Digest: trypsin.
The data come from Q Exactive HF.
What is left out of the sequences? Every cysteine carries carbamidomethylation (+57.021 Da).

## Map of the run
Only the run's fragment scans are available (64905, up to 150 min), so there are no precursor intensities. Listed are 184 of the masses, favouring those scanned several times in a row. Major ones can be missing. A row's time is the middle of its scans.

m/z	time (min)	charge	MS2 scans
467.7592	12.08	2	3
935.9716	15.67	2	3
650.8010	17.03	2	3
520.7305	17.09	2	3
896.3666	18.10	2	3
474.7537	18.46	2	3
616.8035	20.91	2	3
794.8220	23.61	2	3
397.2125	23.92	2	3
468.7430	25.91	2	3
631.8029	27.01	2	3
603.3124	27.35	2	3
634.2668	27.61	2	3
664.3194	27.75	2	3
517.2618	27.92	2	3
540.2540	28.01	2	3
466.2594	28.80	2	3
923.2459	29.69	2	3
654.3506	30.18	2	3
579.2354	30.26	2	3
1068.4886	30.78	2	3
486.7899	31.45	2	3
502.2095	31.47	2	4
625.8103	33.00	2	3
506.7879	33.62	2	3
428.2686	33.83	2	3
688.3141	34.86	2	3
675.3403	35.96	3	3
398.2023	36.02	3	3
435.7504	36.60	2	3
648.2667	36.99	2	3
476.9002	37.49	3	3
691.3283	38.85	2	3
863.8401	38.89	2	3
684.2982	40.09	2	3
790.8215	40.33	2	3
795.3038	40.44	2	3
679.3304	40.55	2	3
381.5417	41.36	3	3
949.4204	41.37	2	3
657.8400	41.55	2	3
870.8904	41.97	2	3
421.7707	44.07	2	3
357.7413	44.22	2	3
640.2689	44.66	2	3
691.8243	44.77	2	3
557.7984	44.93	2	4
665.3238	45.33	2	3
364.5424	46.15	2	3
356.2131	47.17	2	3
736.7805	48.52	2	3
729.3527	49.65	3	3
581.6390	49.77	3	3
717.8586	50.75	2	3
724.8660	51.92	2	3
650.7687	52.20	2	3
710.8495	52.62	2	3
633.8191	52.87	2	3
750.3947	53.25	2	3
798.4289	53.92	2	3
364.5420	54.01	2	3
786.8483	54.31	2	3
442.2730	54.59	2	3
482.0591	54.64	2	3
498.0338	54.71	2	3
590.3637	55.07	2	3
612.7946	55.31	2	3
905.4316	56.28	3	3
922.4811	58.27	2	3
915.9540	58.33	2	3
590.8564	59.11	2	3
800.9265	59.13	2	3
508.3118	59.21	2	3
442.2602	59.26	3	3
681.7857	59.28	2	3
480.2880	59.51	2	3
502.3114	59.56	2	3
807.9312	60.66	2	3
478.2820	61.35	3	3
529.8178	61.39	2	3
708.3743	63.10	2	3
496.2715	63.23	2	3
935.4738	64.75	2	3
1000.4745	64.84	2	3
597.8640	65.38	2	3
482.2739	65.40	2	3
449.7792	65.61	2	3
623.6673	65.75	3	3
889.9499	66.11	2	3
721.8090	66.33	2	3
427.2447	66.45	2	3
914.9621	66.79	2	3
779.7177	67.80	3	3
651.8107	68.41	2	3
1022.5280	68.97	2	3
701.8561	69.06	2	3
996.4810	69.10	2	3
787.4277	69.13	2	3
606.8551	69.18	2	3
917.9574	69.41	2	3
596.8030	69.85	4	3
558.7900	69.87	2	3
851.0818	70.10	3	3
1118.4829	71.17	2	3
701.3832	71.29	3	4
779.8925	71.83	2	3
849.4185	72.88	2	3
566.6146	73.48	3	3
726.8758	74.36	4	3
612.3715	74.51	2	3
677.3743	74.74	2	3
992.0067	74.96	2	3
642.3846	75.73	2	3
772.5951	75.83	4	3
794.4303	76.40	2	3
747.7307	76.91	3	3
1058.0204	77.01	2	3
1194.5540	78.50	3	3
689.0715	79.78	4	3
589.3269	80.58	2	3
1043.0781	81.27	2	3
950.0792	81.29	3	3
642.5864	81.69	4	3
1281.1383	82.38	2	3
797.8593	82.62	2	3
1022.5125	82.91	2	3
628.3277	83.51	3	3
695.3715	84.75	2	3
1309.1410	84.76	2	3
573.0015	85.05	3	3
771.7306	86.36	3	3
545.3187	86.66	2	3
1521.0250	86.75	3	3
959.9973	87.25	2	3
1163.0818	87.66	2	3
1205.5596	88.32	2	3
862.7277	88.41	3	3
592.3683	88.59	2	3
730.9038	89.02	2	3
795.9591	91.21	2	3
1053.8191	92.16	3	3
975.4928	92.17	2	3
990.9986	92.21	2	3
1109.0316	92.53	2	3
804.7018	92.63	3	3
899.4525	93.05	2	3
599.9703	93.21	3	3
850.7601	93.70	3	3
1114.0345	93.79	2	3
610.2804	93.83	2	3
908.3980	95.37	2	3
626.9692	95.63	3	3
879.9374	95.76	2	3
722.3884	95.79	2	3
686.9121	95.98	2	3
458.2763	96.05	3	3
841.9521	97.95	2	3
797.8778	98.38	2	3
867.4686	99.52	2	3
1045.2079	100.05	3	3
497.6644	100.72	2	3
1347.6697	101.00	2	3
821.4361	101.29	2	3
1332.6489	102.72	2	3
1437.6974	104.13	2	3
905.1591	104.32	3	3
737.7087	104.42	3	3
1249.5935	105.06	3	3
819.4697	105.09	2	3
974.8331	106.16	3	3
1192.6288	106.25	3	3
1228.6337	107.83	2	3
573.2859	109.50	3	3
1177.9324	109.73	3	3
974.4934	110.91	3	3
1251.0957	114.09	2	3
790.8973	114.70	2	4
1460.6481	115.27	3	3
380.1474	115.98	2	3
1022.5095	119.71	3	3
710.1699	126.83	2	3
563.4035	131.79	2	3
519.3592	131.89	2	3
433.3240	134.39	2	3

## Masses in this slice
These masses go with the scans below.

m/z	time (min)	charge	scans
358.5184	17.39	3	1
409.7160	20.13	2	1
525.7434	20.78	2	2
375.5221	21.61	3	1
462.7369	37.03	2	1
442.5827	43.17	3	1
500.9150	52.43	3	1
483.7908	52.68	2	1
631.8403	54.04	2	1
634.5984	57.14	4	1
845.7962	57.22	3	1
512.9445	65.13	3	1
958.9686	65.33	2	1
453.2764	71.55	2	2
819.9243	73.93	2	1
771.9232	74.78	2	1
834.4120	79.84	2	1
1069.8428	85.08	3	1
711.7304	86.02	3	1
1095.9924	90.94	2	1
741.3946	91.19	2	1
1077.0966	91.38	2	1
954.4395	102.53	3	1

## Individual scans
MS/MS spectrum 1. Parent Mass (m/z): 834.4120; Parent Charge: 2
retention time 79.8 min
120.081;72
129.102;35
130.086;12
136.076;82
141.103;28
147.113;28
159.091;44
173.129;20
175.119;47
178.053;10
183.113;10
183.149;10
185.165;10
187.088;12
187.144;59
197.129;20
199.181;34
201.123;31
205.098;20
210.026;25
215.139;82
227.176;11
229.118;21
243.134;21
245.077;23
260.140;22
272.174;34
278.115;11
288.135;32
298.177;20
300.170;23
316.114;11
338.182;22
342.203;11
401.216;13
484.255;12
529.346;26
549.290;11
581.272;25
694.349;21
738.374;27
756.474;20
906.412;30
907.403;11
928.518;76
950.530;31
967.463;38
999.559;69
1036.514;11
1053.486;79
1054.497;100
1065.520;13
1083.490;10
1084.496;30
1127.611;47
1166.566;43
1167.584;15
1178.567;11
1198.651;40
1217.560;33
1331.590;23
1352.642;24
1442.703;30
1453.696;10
Candidates:
- TLTWLFNDQSDVTK: 0.90
Marked peaks: 147.113: y1, 549.290: y5, 906.412: y8, 1053.486: y9, 1166.566: y10, 1352.642: y11, 1453.696: y12, 215.139: b2, 129.102: y1-H2O, 130.086: y1-NH3, 197.129: b2-H2O, 298.177: b3-H2O, 484.255: b4-H2O, 187.144: a2, 401.216: internal-LTW, 120.081: immonium F, 159.091: immonium W, 1054.497: y9 iso1
Apparently also in the isolation window: LLDEAQAGDNIGALLR (2+), giving 175.119: y1, 227.176: b2, 342.203: b3, 529.346: y5, 756.474: y7, 928.518: y9, 999.559: y10, 1127.611: y11, 1198.651: y12

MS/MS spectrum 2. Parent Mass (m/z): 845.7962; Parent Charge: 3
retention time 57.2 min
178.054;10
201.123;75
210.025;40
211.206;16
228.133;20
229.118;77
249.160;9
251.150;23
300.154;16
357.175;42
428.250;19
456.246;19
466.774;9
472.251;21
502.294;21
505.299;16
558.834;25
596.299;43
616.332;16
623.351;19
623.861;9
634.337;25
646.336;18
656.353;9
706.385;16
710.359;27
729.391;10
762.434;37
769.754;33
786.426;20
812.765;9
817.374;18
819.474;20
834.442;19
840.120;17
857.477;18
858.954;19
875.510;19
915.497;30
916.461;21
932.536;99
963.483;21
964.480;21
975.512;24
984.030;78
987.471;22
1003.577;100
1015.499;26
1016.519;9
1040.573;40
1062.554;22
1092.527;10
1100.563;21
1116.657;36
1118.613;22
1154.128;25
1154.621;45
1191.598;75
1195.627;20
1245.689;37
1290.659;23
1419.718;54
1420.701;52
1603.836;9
Candidates:
- VEAGVLHLNEEVEIAGLKEETKK: 0.99
Marked peaks: 505.299: y4, 634.337: y5, 762.434: y6, 875.510: y7, 932.536: y8, 466.774: y8^2+, 1003.577: y9, 502.294: y9^2+, 1116.657: y10, 558.834: y10^2+, 1245.689: y11, 623.351: y11^2+, 858.954: y15^2+, 915.497: y16^2+, 984.030: y17^2+, 1040.573: y18^2+, 1118.613: y20^2+, 1154.128: y21^2+, 769.754: y21^3+, 812.765: y22^3+, 229.118: b2, 300.154: b3, 357.175: b4, 456.246: b5, 706.385: b7, 819.474: b8, 1062.554: b10, 1191.598: b11, 596.299: b11^2+, 1290.659: b12, 1419.718: b13, 710.359: b13^2+, 1603.836: b15, 616.332: y5-H2O, 975.512: y17-NH3^2+, 201.123: a2, 428.250: a5, 840.120: p-NH3^3+, 228.133: internal-LN, 251.150: internal-LH, 1154.621: y21^2+ iso1

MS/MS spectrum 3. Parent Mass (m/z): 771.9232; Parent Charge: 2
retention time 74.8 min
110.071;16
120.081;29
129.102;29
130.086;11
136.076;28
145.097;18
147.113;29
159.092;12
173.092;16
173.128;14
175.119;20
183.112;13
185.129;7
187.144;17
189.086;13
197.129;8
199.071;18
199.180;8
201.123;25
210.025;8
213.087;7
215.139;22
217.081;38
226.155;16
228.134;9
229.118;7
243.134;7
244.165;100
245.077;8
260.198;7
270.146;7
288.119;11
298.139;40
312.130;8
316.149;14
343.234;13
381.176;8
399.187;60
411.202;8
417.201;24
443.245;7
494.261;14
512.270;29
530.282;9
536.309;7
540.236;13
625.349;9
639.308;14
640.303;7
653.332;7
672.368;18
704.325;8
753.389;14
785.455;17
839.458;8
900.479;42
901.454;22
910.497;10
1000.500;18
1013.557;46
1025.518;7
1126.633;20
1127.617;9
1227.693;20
Candidates:
- DTVTLLDINNTVPK: 0.99
Marked peaks: 147.113: y1, 244.165: y2, 343.234: y3, 672.368: y6, 785.455: y7, 900.479: y8, 1013.557: y9, 1227.693: y11, 217.081: b2, 316.149: b3, 417.201: b4, 530.282: b5, 129.102: y1-H2O, 130.086: y1-NH3, 226.155: y2-H2O, 199.071: b2-H2O, 298.139: b3-H2O, 399.187: b4-H2O, 512.270: b5-H2O, 625.349: b6-H2O, 189.086: a2, 173.128: internal-TV-CO, 183.112: internal-TV-H2O, 187.144: internal-TL-CO, 197.129: internal-VP, 201.123: internal-TV, 215.139: internal-TL, 228.134: internal-IN, 229.118: internal-LD

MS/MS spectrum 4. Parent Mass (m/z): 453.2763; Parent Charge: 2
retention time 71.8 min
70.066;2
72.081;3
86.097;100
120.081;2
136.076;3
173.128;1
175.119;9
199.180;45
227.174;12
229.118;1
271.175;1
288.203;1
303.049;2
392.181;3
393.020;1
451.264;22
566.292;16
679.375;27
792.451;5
Candidates:
- LLIDYLR: 0.99
Marked peaks: 175.119: y1, 288.203: y2, 451.264: y3, 566.292: y4, 679.375: y5, 792.451: y6, 227.174: b2, 271.175: y2-NH3, 199.180: a2, 229.118: internal-ID, 392.181: internal-IDY, 86.097: immonium L/I, 136.076: immonium Y

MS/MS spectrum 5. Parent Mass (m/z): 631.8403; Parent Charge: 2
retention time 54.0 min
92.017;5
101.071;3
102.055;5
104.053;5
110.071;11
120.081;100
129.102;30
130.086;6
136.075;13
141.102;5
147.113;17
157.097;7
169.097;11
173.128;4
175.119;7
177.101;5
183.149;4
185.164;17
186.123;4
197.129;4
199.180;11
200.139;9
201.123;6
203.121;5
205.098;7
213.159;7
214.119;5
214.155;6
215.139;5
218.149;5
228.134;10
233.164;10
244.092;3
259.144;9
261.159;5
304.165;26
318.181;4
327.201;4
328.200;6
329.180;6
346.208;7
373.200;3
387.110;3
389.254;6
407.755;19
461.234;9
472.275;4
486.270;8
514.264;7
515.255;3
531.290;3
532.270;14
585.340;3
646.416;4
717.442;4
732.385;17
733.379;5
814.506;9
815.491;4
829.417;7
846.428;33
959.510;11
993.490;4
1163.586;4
Candidates:
- VGFLNVTADQAK: 0.99
Marked peaks: 147.113: y1, 218.149: y2, 346.208: y3, 461.234: y4, 532.270: y5, 732.385: y7, 846.428: y8, 959.510: y9, 157.097: b2, 304.165: b3, 531.290: b5, 130.086: y1-NH3, 200.139: y2-H2O, 201.123: y2-NH3, 328.200: y3-H2O, 329.180: y3-NH3, 514.264: b5-NH3, 129.102: a2, 177.101: internal-GF-CO, 186.123: internal-NV-CO, 205.098: internal-GF, 214.119: internal-NV, 228.134: internal-LN, 233.164: internal-FL-CO, 244.092: internal-DQ, 261.159: internal-FL, 318.181: internal-GFL, 327.201: internal-LNV, 101.071: immonium Q, 120.081: immonium F

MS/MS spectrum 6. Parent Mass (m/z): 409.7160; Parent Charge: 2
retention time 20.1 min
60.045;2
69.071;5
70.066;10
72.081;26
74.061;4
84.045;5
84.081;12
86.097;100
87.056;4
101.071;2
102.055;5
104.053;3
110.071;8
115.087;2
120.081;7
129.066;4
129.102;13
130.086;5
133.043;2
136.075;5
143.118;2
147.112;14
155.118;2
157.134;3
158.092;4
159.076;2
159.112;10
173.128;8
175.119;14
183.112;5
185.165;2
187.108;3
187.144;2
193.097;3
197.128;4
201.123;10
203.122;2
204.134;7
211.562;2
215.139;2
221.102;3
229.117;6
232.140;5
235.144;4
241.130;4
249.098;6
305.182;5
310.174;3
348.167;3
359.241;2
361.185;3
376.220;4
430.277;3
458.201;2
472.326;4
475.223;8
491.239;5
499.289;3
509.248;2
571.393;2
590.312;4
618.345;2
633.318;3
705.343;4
Candidates:
- IDVDATGK: 0.99
Marked peaks: 147.112: y1, 204.134: y2, 305.182: y3, 376.220: y4, 491.239: y5, 590.312: y6, 705.343: y7, 229.117: b2, 129.102: y1-H2O, 130.086: y1-NH3, 187.108: y2-NH3, 310.174: b3-H2O, 201.123: a2, 159.076: internal-TG, 72.081: immonium V, 74.061: immonium T, 84.081: immonium K-NH3, 86.097: immonium L/I

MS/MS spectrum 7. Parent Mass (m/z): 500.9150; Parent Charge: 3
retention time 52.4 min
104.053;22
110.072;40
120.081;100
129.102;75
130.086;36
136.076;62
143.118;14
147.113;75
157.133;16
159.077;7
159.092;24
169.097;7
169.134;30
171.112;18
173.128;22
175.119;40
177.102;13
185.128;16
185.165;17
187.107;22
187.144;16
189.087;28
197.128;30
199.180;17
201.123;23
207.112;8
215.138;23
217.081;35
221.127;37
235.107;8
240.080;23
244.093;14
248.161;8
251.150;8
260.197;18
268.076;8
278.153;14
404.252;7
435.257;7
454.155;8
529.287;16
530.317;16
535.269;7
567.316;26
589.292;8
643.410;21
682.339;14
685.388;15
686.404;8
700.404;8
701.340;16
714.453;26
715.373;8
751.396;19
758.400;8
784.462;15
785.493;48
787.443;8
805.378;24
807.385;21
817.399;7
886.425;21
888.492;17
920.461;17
Candidates:
- VNETHLSVDDLMK: 0.90
Marked peaks: 147.113: y1, 278.153: y2, 807.385: y7, 920.461: y8, 701.340: y12^2+, 129.102: y1-H2O, 130.086: y1-NH3, 104.053: immonium M, 110.072: immonium H

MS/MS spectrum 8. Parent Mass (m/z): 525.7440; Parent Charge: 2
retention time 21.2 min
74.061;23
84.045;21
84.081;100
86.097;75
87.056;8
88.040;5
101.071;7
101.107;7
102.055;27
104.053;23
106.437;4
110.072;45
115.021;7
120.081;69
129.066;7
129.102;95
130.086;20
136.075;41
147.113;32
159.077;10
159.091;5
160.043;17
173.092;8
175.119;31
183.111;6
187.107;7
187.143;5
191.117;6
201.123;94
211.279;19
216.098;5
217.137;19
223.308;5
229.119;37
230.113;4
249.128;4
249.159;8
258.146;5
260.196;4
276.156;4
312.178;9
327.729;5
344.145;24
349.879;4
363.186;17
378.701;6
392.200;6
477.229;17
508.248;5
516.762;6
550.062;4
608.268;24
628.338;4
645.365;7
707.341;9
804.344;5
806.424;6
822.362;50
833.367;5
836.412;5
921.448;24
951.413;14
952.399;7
Candidates:
- VEDVMNSEK: 0.99
Marked peaks: 147.113: y1, 276.156: y2, 363.186: y3, 477.229: y4, 608.268: y5, 707.341: y6, 822.362: y7, 951.413: y8, 229.119: b2, 344.145: b3, 129.102: y1-H2O, 130.086: y1-NH3, 258.146: y2-H2O, 230.113: y4-H2O^2+, 804.344: y7-H2O, 201.123: a2, 84.045: immonium E-H2O, 84.081: immonium K-NH3, 87.056: immonium N, 88.040: immonium D, 101.107: immonium K, 102.055: immonium E, 104.053: immonium M

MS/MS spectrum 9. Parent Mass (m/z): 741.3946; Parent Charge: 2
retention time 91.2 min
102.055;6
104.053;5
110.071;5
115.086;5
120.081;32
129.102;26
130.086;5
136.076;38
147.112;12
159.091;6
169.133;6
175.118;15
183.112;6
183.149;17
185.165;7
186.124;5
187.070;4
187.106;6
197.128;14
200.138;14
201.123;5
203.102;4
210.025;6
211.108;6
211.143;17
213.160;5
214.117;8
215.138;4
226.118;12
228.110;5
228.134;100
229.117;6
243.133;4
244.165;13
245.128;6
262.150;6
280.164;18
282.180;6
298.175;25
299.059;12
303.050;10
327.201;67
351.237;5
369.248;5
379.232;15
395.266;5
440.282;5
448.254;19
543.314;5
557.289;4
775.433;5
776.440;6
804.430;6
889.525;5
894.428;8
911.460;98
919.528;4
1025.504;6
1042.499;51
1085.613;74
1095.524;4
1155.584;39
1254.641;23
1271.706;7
Candidates:
- INVIMPFLYESR: 0.99
Marked peaks: 175.118: y1, 262.150: y2, 911.460: y7, 1042.499: y8, 1155.584: y9, 1254.641: y10, 228.134: b2, 327.201: b3, 440.282: b4, 894.428: y7-NH3, 211.108: b2-NH3, 200.138: a2, 185.165: internal-VI-CO, 186.124: internal-NV-CO, 213.160: internal-VI, 214.117: internal-NV, 245.128: internal-PF, 102.055: immonium E, 104.053: immonium M, 120.081: immonium F, 136.076: immonium Y

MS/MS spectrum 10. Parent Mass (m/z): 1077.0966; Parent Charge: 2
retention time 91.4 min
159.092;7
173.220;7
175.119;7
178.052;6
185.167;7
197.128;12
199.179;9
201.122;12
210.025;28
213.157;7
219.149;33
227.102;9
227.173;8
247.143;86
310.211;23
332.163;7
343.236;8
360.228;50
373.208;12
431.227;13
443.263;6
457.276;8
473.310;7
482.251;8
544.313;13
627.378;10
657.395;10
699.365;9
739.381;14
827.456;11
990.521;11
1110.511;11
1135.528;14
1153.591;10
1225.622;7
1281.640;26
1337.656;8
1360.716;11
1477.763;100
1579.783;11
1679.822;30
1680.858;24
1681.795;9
Candidates:
- FVIITTPVGAYYAEGINPVK via the M+1 peak: 0.99
Marked peaks: 343.236: y3, 457.276: y4, 627.378: y6, 827.456: y8, 990.521: y9, 1153.591: y10, 1281.640: y12, 1477.763: y14, 739.381: y14^2+, 247.143: b2, 360.228: b3, 473.310: b4, 657.395: b6-H2O, 219.149: a2, 197.128: internal-PV, 199.179: internal-II-CO, 213.157: internal-VI, 227.173: internal-II

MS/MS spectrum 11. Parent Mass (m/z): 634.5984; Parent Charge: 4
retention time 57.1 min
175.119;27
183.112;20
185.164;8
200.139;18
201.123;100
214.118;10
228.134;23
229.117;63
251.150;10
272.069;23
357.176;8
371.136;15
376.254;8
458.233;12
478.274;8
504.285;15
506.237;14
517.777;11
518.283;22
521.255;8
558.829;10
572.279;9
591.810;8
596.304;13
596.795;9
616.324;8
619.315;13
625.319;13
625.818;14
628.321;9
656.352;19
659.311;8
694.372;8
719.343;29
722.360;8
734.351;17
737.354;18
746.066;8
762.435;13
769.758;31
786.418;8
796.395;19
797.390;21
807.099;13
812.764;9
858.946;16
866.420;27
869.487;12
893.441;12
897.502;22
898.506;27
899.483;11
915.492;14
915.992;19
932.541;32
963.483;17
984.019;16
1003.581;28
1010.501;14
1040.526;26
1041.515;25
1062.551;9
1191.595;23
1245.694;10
Same neutral mass as scan 2, at another charge and at about the same time. The peaks in common include scan 2's y9, y10^2+, y11, y15^2+, y16^2+, y17^2+, y21^3+ and y22^3+.
Candidates:
- VEAGVLHLNEEVEIAGLKEETKK: 0.99
Marked peaks: 376.254: y3, 762.435: y6, 932.541: y8, 1003.581: y9, 558.829: y10^2+, 1245.694: y11, 858.946: y15^2+, 915.492: y16^2+, 984.019: y17^2+, 656.352: y17^3+, 746.066: y20^3+, 769.758: y21^3+, 812.764: y22^3+, 229.117: b2, 357.176: b4, 1062.551: b10, 1191.595: b11, 596.304: b11^2+, 616.324: y5-H2O, 201.123: a2, 228.134: internal-AGV, 478.274: internal-LHLN, 915.992: y16^2+ iso1

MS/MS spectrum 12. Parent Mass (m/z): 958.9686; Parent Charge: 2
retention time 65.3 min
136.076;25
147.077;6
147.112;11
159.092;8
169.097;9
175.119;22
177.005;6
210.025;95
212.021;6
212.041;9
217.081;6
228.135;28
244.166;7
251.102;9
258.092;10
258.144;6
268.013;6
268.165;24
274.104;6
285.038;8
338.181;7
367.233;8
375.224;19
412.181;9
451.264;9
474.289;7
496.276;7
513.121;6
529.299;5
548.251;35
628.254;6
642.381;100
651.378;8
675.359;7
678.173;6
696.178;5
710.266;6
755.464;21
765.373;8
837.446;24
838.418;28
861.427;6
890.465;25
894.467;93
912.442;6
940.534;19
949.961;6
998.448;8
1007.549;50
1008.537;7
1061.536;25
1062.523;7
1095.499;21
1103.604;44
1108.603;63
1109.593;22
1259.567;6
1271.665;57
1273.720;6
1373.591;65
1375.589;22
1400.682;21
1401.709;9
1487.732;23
Candidates:
- VGTGDSEYTLGGETVLYR: 0.99
Marked peaks: 175.119: y1, 338.181: y2, 451.264: y3, 651.378: y5, 837.446: y7, 894.467: y8, 1007.549: y9, 1108.603: y10, 1271.665: y11, 1487.732: y13, 258.144: b3, 412.181: b5-H2O, 628.254: b7-H2O, 949.961: p-H2O^2+, 228.135: internal-LGG, 274.104: internal-TGD, 136.076: immonium Y

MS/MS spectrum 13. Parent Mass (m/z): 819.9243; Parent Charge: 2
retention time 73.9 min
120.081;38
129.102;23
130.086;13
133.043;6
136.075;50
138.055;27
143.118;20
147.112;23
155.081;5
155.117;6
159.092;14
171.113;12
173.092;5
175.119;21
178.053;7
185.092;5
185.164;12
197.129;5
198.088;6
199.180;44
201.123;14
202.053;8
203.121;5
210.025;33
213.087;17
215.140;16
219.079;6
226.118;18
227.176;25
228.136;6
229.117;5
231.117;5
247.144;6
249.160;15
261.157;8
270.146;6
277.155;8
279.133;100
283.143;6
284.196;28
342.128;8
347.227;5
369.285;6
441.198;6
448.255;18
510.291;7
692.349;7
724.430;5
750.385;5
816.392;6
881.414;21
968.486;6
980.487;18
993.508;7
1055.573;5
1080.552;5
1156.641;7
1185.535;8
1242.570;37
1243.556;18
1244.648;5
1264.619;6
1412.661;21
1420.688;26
Candidates:
- LIGIGGCDETIYSLK: 0.99
Marked peaks: 147.112: y1, 347.227: y3, 510.291: y4, 724.430: y6, 968.486: y8, 1185.535: y10, 1242.570: y11, 1412.661: y13, 227.176: b2, 284.196: b3, 129.102: y1-H2O, 130.086: y1-NH3, 199.180: a2, 133.043: immonium C(cam), 136.075: immonium Y

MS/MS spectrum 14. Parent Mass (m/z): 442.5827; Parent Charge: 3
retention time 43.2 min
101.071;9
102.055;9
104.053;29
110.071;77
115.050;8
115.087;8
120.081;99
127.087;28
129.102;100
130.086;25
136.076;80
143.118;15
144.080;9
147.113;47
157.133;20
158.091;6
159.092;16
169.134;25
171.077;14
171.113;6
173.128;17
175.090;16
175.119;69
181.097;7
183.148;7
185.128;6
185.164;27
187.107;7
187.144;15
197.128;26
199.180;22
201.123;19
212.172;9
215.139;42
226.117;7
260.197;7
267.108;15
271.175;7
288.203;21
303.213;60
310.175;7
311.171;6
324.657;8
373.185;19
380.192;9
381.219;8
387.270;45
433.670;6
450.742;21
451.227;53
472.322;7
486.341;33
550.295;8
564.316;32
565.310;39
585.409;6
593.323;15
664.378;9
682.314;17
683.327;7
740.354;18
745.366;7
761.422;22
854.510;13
Candidates:
- HEIAIPVFDKR via the M+1 peak: 0.99
Marked peaks: 175.119: y1, 303.213: y2, 565.310: y4, 664.378: y5, 761.422: y6, 381.219: y6^2+, 267.108: b2, 380.192: b3, 451.227: b4, 226.117: b4^2+, 564.316: b5, 158.091: y1-NH3, 102.055: immonium E, 110.071: immonium H, 120.081: immonium F

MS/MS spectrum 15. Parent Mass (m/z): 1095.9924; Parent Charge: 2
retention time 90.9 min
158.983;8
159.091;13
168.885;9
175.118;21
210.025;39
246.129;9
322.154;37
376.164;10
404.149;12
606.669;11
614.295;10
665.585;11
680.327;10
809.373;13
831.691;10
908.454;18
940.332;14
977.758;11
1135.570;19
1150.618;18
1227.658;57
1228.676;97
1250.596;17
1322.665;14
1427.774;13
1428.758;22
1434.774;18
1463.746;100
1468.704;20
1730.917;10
Candidates:
- WYAEGDFADNLVEDYNIR via the M+1 peak: 0.90
Marked peaks: 175.118: y1, 680.327: y5, 809.373: y6, 908.454: y7, 1135.570: y9, 1250.596: y10, 1468.704: y12, 322.154: a2, 159.091: immonium W

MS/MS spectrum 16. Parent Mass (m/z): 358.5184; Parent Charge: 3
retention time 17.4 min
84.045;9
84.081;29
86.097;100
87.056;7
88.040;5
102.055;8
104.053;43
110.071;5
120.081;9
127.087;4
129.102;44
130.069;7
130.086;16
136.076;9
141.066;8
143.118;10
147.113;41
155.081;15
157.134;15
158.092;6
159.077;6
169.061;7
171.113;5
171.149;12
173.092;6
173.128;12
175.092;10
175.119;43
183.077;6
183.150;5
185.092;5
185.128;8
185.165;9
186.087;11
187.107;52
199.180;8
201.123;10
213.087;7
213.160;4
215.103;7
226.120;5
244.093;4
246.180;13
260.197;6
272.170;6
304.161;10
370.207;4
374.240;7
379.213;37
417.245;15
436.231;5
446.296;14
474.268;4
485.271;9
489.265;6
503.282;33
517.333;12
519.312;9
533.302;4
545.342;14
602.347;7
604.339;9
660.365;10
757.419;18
Candidates:
- MANPDKIER: 0.99
Marked peaks: 175.119: y1, 304.161: y2, 417.245: y3, 545.342: y4, 660.365: y5, 757.419: y6, 379.213: y6^2+, 436.231: y7^2+, 158.092: y1-NH3, 370.207: y6-H2O^2+, 175.092: a2, 84.045: immonium E-H2O, 84.081: immonium K-NH3, 86.097: immonium L/I, 87.056: immonium N, 88.040: immonium D, 102.055: immonium E, 104.053: immonium M

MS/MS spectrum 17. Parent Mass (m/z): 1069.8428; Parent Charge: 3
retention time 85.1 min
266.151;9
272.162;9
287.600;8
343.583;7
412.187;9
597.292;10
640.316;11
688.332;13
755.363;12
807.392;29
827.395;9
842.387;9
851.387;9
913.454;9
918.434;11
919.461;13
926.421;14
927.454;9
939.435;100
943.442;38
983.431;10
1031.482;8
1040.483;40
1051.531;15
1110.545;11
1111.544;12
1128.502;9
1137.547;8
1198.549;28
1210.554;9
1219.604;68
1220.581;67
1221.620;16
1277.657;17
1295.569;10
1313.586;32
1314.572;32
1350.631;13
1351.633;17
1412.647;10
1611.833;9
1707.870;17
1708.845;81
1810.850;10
Candidates:
- VTSQEGNNLPVSAFADYVDGTTPSGTSAYEK via the M+2 peak: 0.90
Marked peaks: 597.292: y5, 755.363: y7, 842.387: y8, 939.435: y9, 1198.549: y12, 1313.586: y13, 1412.647: y14, 943.442: b9, 1040.483: b10, 1295.569: y13-H2O, 926.421: b9-NH3

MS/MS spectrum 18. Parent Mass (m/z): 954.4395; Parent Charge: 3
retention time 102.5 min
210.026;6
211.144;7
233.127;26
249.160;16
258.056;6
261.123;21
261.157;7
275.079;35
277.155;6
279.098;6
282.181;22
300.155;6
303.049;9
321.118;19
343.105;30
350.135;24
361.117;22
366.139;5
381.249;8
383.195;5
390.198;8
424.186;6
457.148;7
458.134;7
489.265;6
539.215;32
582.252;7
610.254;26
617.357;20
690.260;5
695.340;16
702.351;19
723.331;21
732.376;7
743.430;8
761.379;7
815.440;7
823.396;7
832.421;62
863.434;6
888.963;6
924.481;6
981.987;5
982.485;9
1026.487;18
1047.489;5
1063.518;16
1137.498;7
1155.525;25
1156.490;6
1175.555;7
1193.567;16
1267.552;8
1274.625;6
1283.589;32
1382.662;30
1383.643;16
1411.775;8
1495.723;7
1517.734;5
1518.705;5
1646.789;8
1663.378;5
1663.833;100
Candidates:
- EACNPYYDALPAIVQEYMDKVNEK via the M+1 peak: 0.70
- EACN(deam)PYYDALPAIVQEYMDKVNEK: 0.25
Marked peaks (best match): 390.198: y3, 489.265: y4, 617.357: y5, 732.376: y6, 863.434: y7, 1026.487: y8, 1155.525: y9, 1283.589: y10, 1382.662: y11, 1495.723: y12, 1663.833: y14, 832.421: y14^2+, 888.963: y15^2+, 924.481: y16^2+, 981.987: y17^2+, 1063.518: y18^2+, 1193.567: y20^2+, 361.117: b3, 1646.789: y14-NH3, 343.105: b3-H2O, 457.148: b4-H2O, 458.134: b4-NH3, 211.144: internal-LP, 233.127: internal-PY-CO, 261.123: internal-PY, 275.079: internal-CN, 279.098: internal-YD, 282.181: internal-ALP, 300.155: internal-DAL, 350.135: internal-YDA, 381.249: internal-PAIV, 424.186: internal-PYY, 539.215: internal-PYYD, 723.331: internal-PYYDAL, 982.485: y17^2+ iso1

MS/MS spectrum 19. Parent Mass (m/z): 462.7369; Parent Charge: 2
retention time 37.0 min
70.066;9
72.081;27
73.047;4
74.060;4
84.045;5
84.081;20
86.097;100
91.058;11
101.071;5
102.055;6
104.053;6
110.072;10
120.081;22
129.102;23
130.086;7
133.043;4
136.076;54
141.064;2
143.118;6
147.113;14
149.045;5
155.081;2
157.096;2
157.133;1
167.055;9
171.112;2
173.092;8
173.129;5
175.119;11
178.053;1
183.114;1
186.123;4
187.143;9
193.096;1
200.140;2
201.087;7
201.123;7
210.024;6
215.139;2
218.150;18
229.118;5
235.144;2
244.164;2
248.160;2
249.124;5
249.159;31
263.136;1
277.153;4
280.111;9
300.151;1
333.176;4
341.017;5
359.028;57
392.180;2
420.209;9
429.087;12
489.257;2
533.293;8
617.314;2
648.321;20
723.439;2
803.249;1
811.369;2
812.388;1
Candidates:
- LYDLSDAK: 0.99
Marked peaks: 147.113: y1, 218.150: y2, 333.176: y3, 420.209: y4, 533.293: y5, 648.321: y6, 277.153: b2, 392.180: b3, 129.102: y1-H2O, 130.086: y1-NH3, 200.140: y2-H2O, 201.123: y2-NH3, 249.159: a2, 229.118: internal-DL, 84.081: immonium K-NH3, 86.097: immonium L/I, 136.076: immonium Y

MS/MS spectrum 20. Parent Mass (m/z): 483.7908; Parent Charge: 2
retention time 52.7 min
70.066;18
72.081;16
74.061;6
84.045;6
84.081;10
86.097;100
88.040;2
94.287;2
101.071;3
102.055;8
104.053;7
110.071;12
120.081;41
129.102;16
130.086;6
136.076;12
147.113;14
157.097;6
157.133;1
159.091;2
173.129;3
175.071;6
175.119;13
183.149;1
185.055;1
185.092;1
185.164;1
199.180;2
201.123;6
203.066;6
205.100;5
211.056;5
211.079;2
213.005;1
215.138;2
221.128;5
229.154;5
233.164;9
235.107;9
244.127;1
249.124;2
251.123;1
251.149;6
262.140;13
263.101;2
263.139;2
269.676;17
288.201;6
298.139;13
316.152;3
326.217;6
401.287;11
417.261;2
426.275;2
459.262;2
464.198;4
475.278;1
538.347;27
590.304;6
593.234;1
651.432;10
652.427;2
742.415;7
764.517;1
Candidates:
- DSLIHILR: 0.99
Marked peaks: 175.119: y1, 288.201: y2, 401.287: y3, 538.347: y4, 269.676: y4^2+, 651.432: y5, 326.217: y5^2+, 764.517: y6, 426.275: y7^2+, 203.066: b2, 316.152: b3, 185.055: b2-H2O, 298.139: b3-H2O, 88.040: a1, 175.071: a2, 475.278: p-NH3^2+, 173.129: internal-SL-CO, 201.123: internal-SL, 251.149: internal-IH, 86.097: immonium L/I, 110.071: immonium H

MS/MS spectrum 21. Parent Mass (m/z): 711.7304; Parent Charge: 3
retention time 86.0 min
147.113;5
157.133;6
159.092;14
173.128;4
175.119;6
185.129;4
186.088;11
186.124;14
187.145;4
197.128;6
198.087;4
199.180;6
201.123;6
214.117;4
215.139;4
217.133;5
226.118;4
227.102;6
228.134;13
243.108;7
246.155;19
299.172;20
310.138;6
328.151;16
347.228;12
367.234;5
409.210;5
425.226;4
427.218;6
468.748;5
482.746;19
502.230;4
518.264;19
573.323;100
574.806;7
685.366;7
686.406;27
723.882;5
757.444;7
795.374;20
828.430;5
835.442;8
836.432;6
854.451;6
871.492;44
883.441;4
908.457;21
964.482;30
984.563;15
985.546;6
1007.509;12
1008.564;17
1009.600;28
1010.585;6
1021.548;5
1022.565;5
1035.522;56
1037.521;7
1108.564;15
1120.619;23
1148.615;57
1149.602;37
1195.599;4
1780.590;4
Candidates:
- LYRPFSAEALINAIPETVK via the M+1 peak: 0.99
Marked peaks: 147.113: y1, 347.228: y3, 573.323: y5, 686.406: y6, 757.444: y7, 871.492: y8, 984.563: y9, 217.133: b3^2+, 835.442: b7, 964.482: b8, 482.746: b8^2+, 1035.522: b9, 518.264: b9^2+, 1148.615: b10, 574.806: b10^2+, 723.882: b13^2+, 854.451: y8-NH3, 157.133: internal-AL-CO, 173.128: internal-TV-CO, 185.129: internal-AL, 186.088: internal-NA, 201.123: internal-TV, 227.102: internal-PE, 228.134: internal-IN, 299.172: internal-INA, 310.138: internal-PET-H2O, 328.151: internal-PET, 427.218: internal-PETV

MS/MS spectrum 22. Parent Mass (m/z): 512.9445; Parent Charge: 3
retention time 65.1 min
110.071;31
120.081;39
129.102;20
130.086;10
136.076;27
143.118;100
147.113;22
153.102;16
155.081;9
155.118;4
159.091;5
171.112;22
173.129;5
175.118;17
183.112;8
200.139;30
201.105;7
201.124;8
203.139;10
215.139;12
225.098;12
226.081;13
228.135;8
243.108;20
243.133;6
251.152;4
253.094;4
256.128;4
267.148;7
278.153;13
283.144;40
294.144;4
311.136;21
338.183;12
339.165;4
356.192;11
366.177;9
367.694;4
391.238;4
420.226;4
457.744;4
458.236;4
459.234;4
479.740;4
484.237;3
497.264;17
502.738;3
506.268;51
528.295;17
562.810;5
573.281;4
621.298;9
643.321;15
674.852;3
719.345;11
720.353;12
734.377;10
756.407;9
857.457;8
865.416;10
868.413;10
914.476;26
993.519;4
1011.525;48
Candidates:
- GLQNLPGTIDHLMK: 0.99
Marked peaks: 147.113: y1, 278.153: y2, 391.238: y3, 528.295: y4, 643.321: y5, 756.407: y6, 857.457: y7, 914.476: y8, 457.744: y8^2+, 1011.525: y9, 506.268: y9^2+, 562.810: y10^2+, 171.112: b2, 129.102: y1-H2O, 130.086: y1-NH3, 420.226: y7-H2O^2+, 993.519: y9-H2O, 497.264: y9-H2O^2+, 674.852: y12-H2O^2+, 153.102: b2-H2O, 143.118: a2, 155.081: internal-PG, 200.139: internal-NL-CO, 215.139: internal-TI, 225.098: internal-DH-CO, 228.135: internal-NL, 243.108: internal-QN, 251.152: internal-HL, 253.094: internal-DH, 256.128: internal-PGT, 356.192: internal-LQN, 366.177: internal-IDH, 484.237: internal-PGTID, 621.298: internal-PGTIDH, 110.071: immonium H

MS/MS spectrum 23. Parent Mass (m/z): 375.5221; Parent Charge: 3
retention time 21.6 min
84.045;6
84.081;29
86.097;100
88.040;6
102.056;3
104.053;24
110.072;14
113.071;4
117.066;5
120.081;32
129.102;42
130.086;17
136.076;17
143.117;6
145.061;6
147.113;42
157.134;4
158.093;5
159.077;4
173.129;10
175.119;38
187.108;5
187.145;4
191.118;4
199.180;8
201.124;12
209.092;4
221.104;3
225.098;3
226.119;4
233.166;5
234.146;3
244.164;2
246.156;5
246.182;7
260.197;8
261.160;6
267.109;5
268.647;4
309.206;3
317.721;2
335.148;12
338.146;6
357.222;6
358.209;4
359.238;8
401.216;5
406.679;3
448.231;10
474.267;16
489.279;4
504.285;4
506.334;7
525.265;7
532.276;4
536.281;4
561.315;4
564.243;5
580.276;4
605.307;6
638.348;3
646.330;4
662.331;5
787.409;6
Candidates:
- AEHPEIICR: 0.70
Marked peaks: 175.119: y1, 335.148: y2, 448.231: y3, 561.315: y4, 787.409: y6, 338.146: b3, 564.243: b5, 158.093: y1-NH3, 84.045: immonium E-H2O, 86.097: immonium L/I, 102.056: immonium E, 110.072: immonium H

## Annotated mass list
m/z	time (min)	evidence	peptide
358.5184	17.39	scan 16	MANPDKIER
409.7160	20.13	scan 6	IDVDATGK
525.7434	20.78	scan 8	VEDVMNSEK
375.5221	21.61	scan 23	AEHPEIICR (uncertain)
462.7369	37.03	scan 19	LYDLSDAK
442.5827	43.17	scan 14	HEIAIPVFDKR via the M+1 peak
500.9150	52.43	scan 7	VNETHLSVDDLMK
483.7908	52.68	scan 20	DSLIHILR
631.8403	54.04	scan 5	VGFLNVTADQAK
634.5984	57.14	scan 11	VEAGVLHLNEEVEIAGLKEETKK
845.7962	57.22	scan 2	VEAGVLHLNEEVEIAGLKEETKK
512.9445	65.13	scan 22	GLQNLPGTIDHLMK
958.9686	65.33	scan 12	VGTGDSEYTLGGETVLYR
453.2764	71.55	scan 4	LLIDYLR
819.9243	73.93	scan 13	LIGIGGCDETIYSLK
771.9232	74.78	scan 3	DTVTLLDINNTVPK
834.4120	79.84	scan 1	TLTWLFNDQSDVTK
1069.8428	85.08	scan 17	VTSQEGNNLPVSAFADYVDGTTPSGTSAYEK via the M+2 peak
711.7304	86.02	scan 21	LYRPFSAEALINAIPETVK via the M+1 peak
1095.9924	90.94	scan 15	WYAEGDFADNLVEDYNIR via the M+1 peak
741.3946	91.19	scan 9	INVIMPFLYESR
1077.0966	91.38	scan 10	FVIITTPVGAYYAEGINPVK via the M+1 peak
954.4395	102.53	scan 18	EACNPYYDALPAIVQEYMDKVNEK via the M+1 peak (uncertain)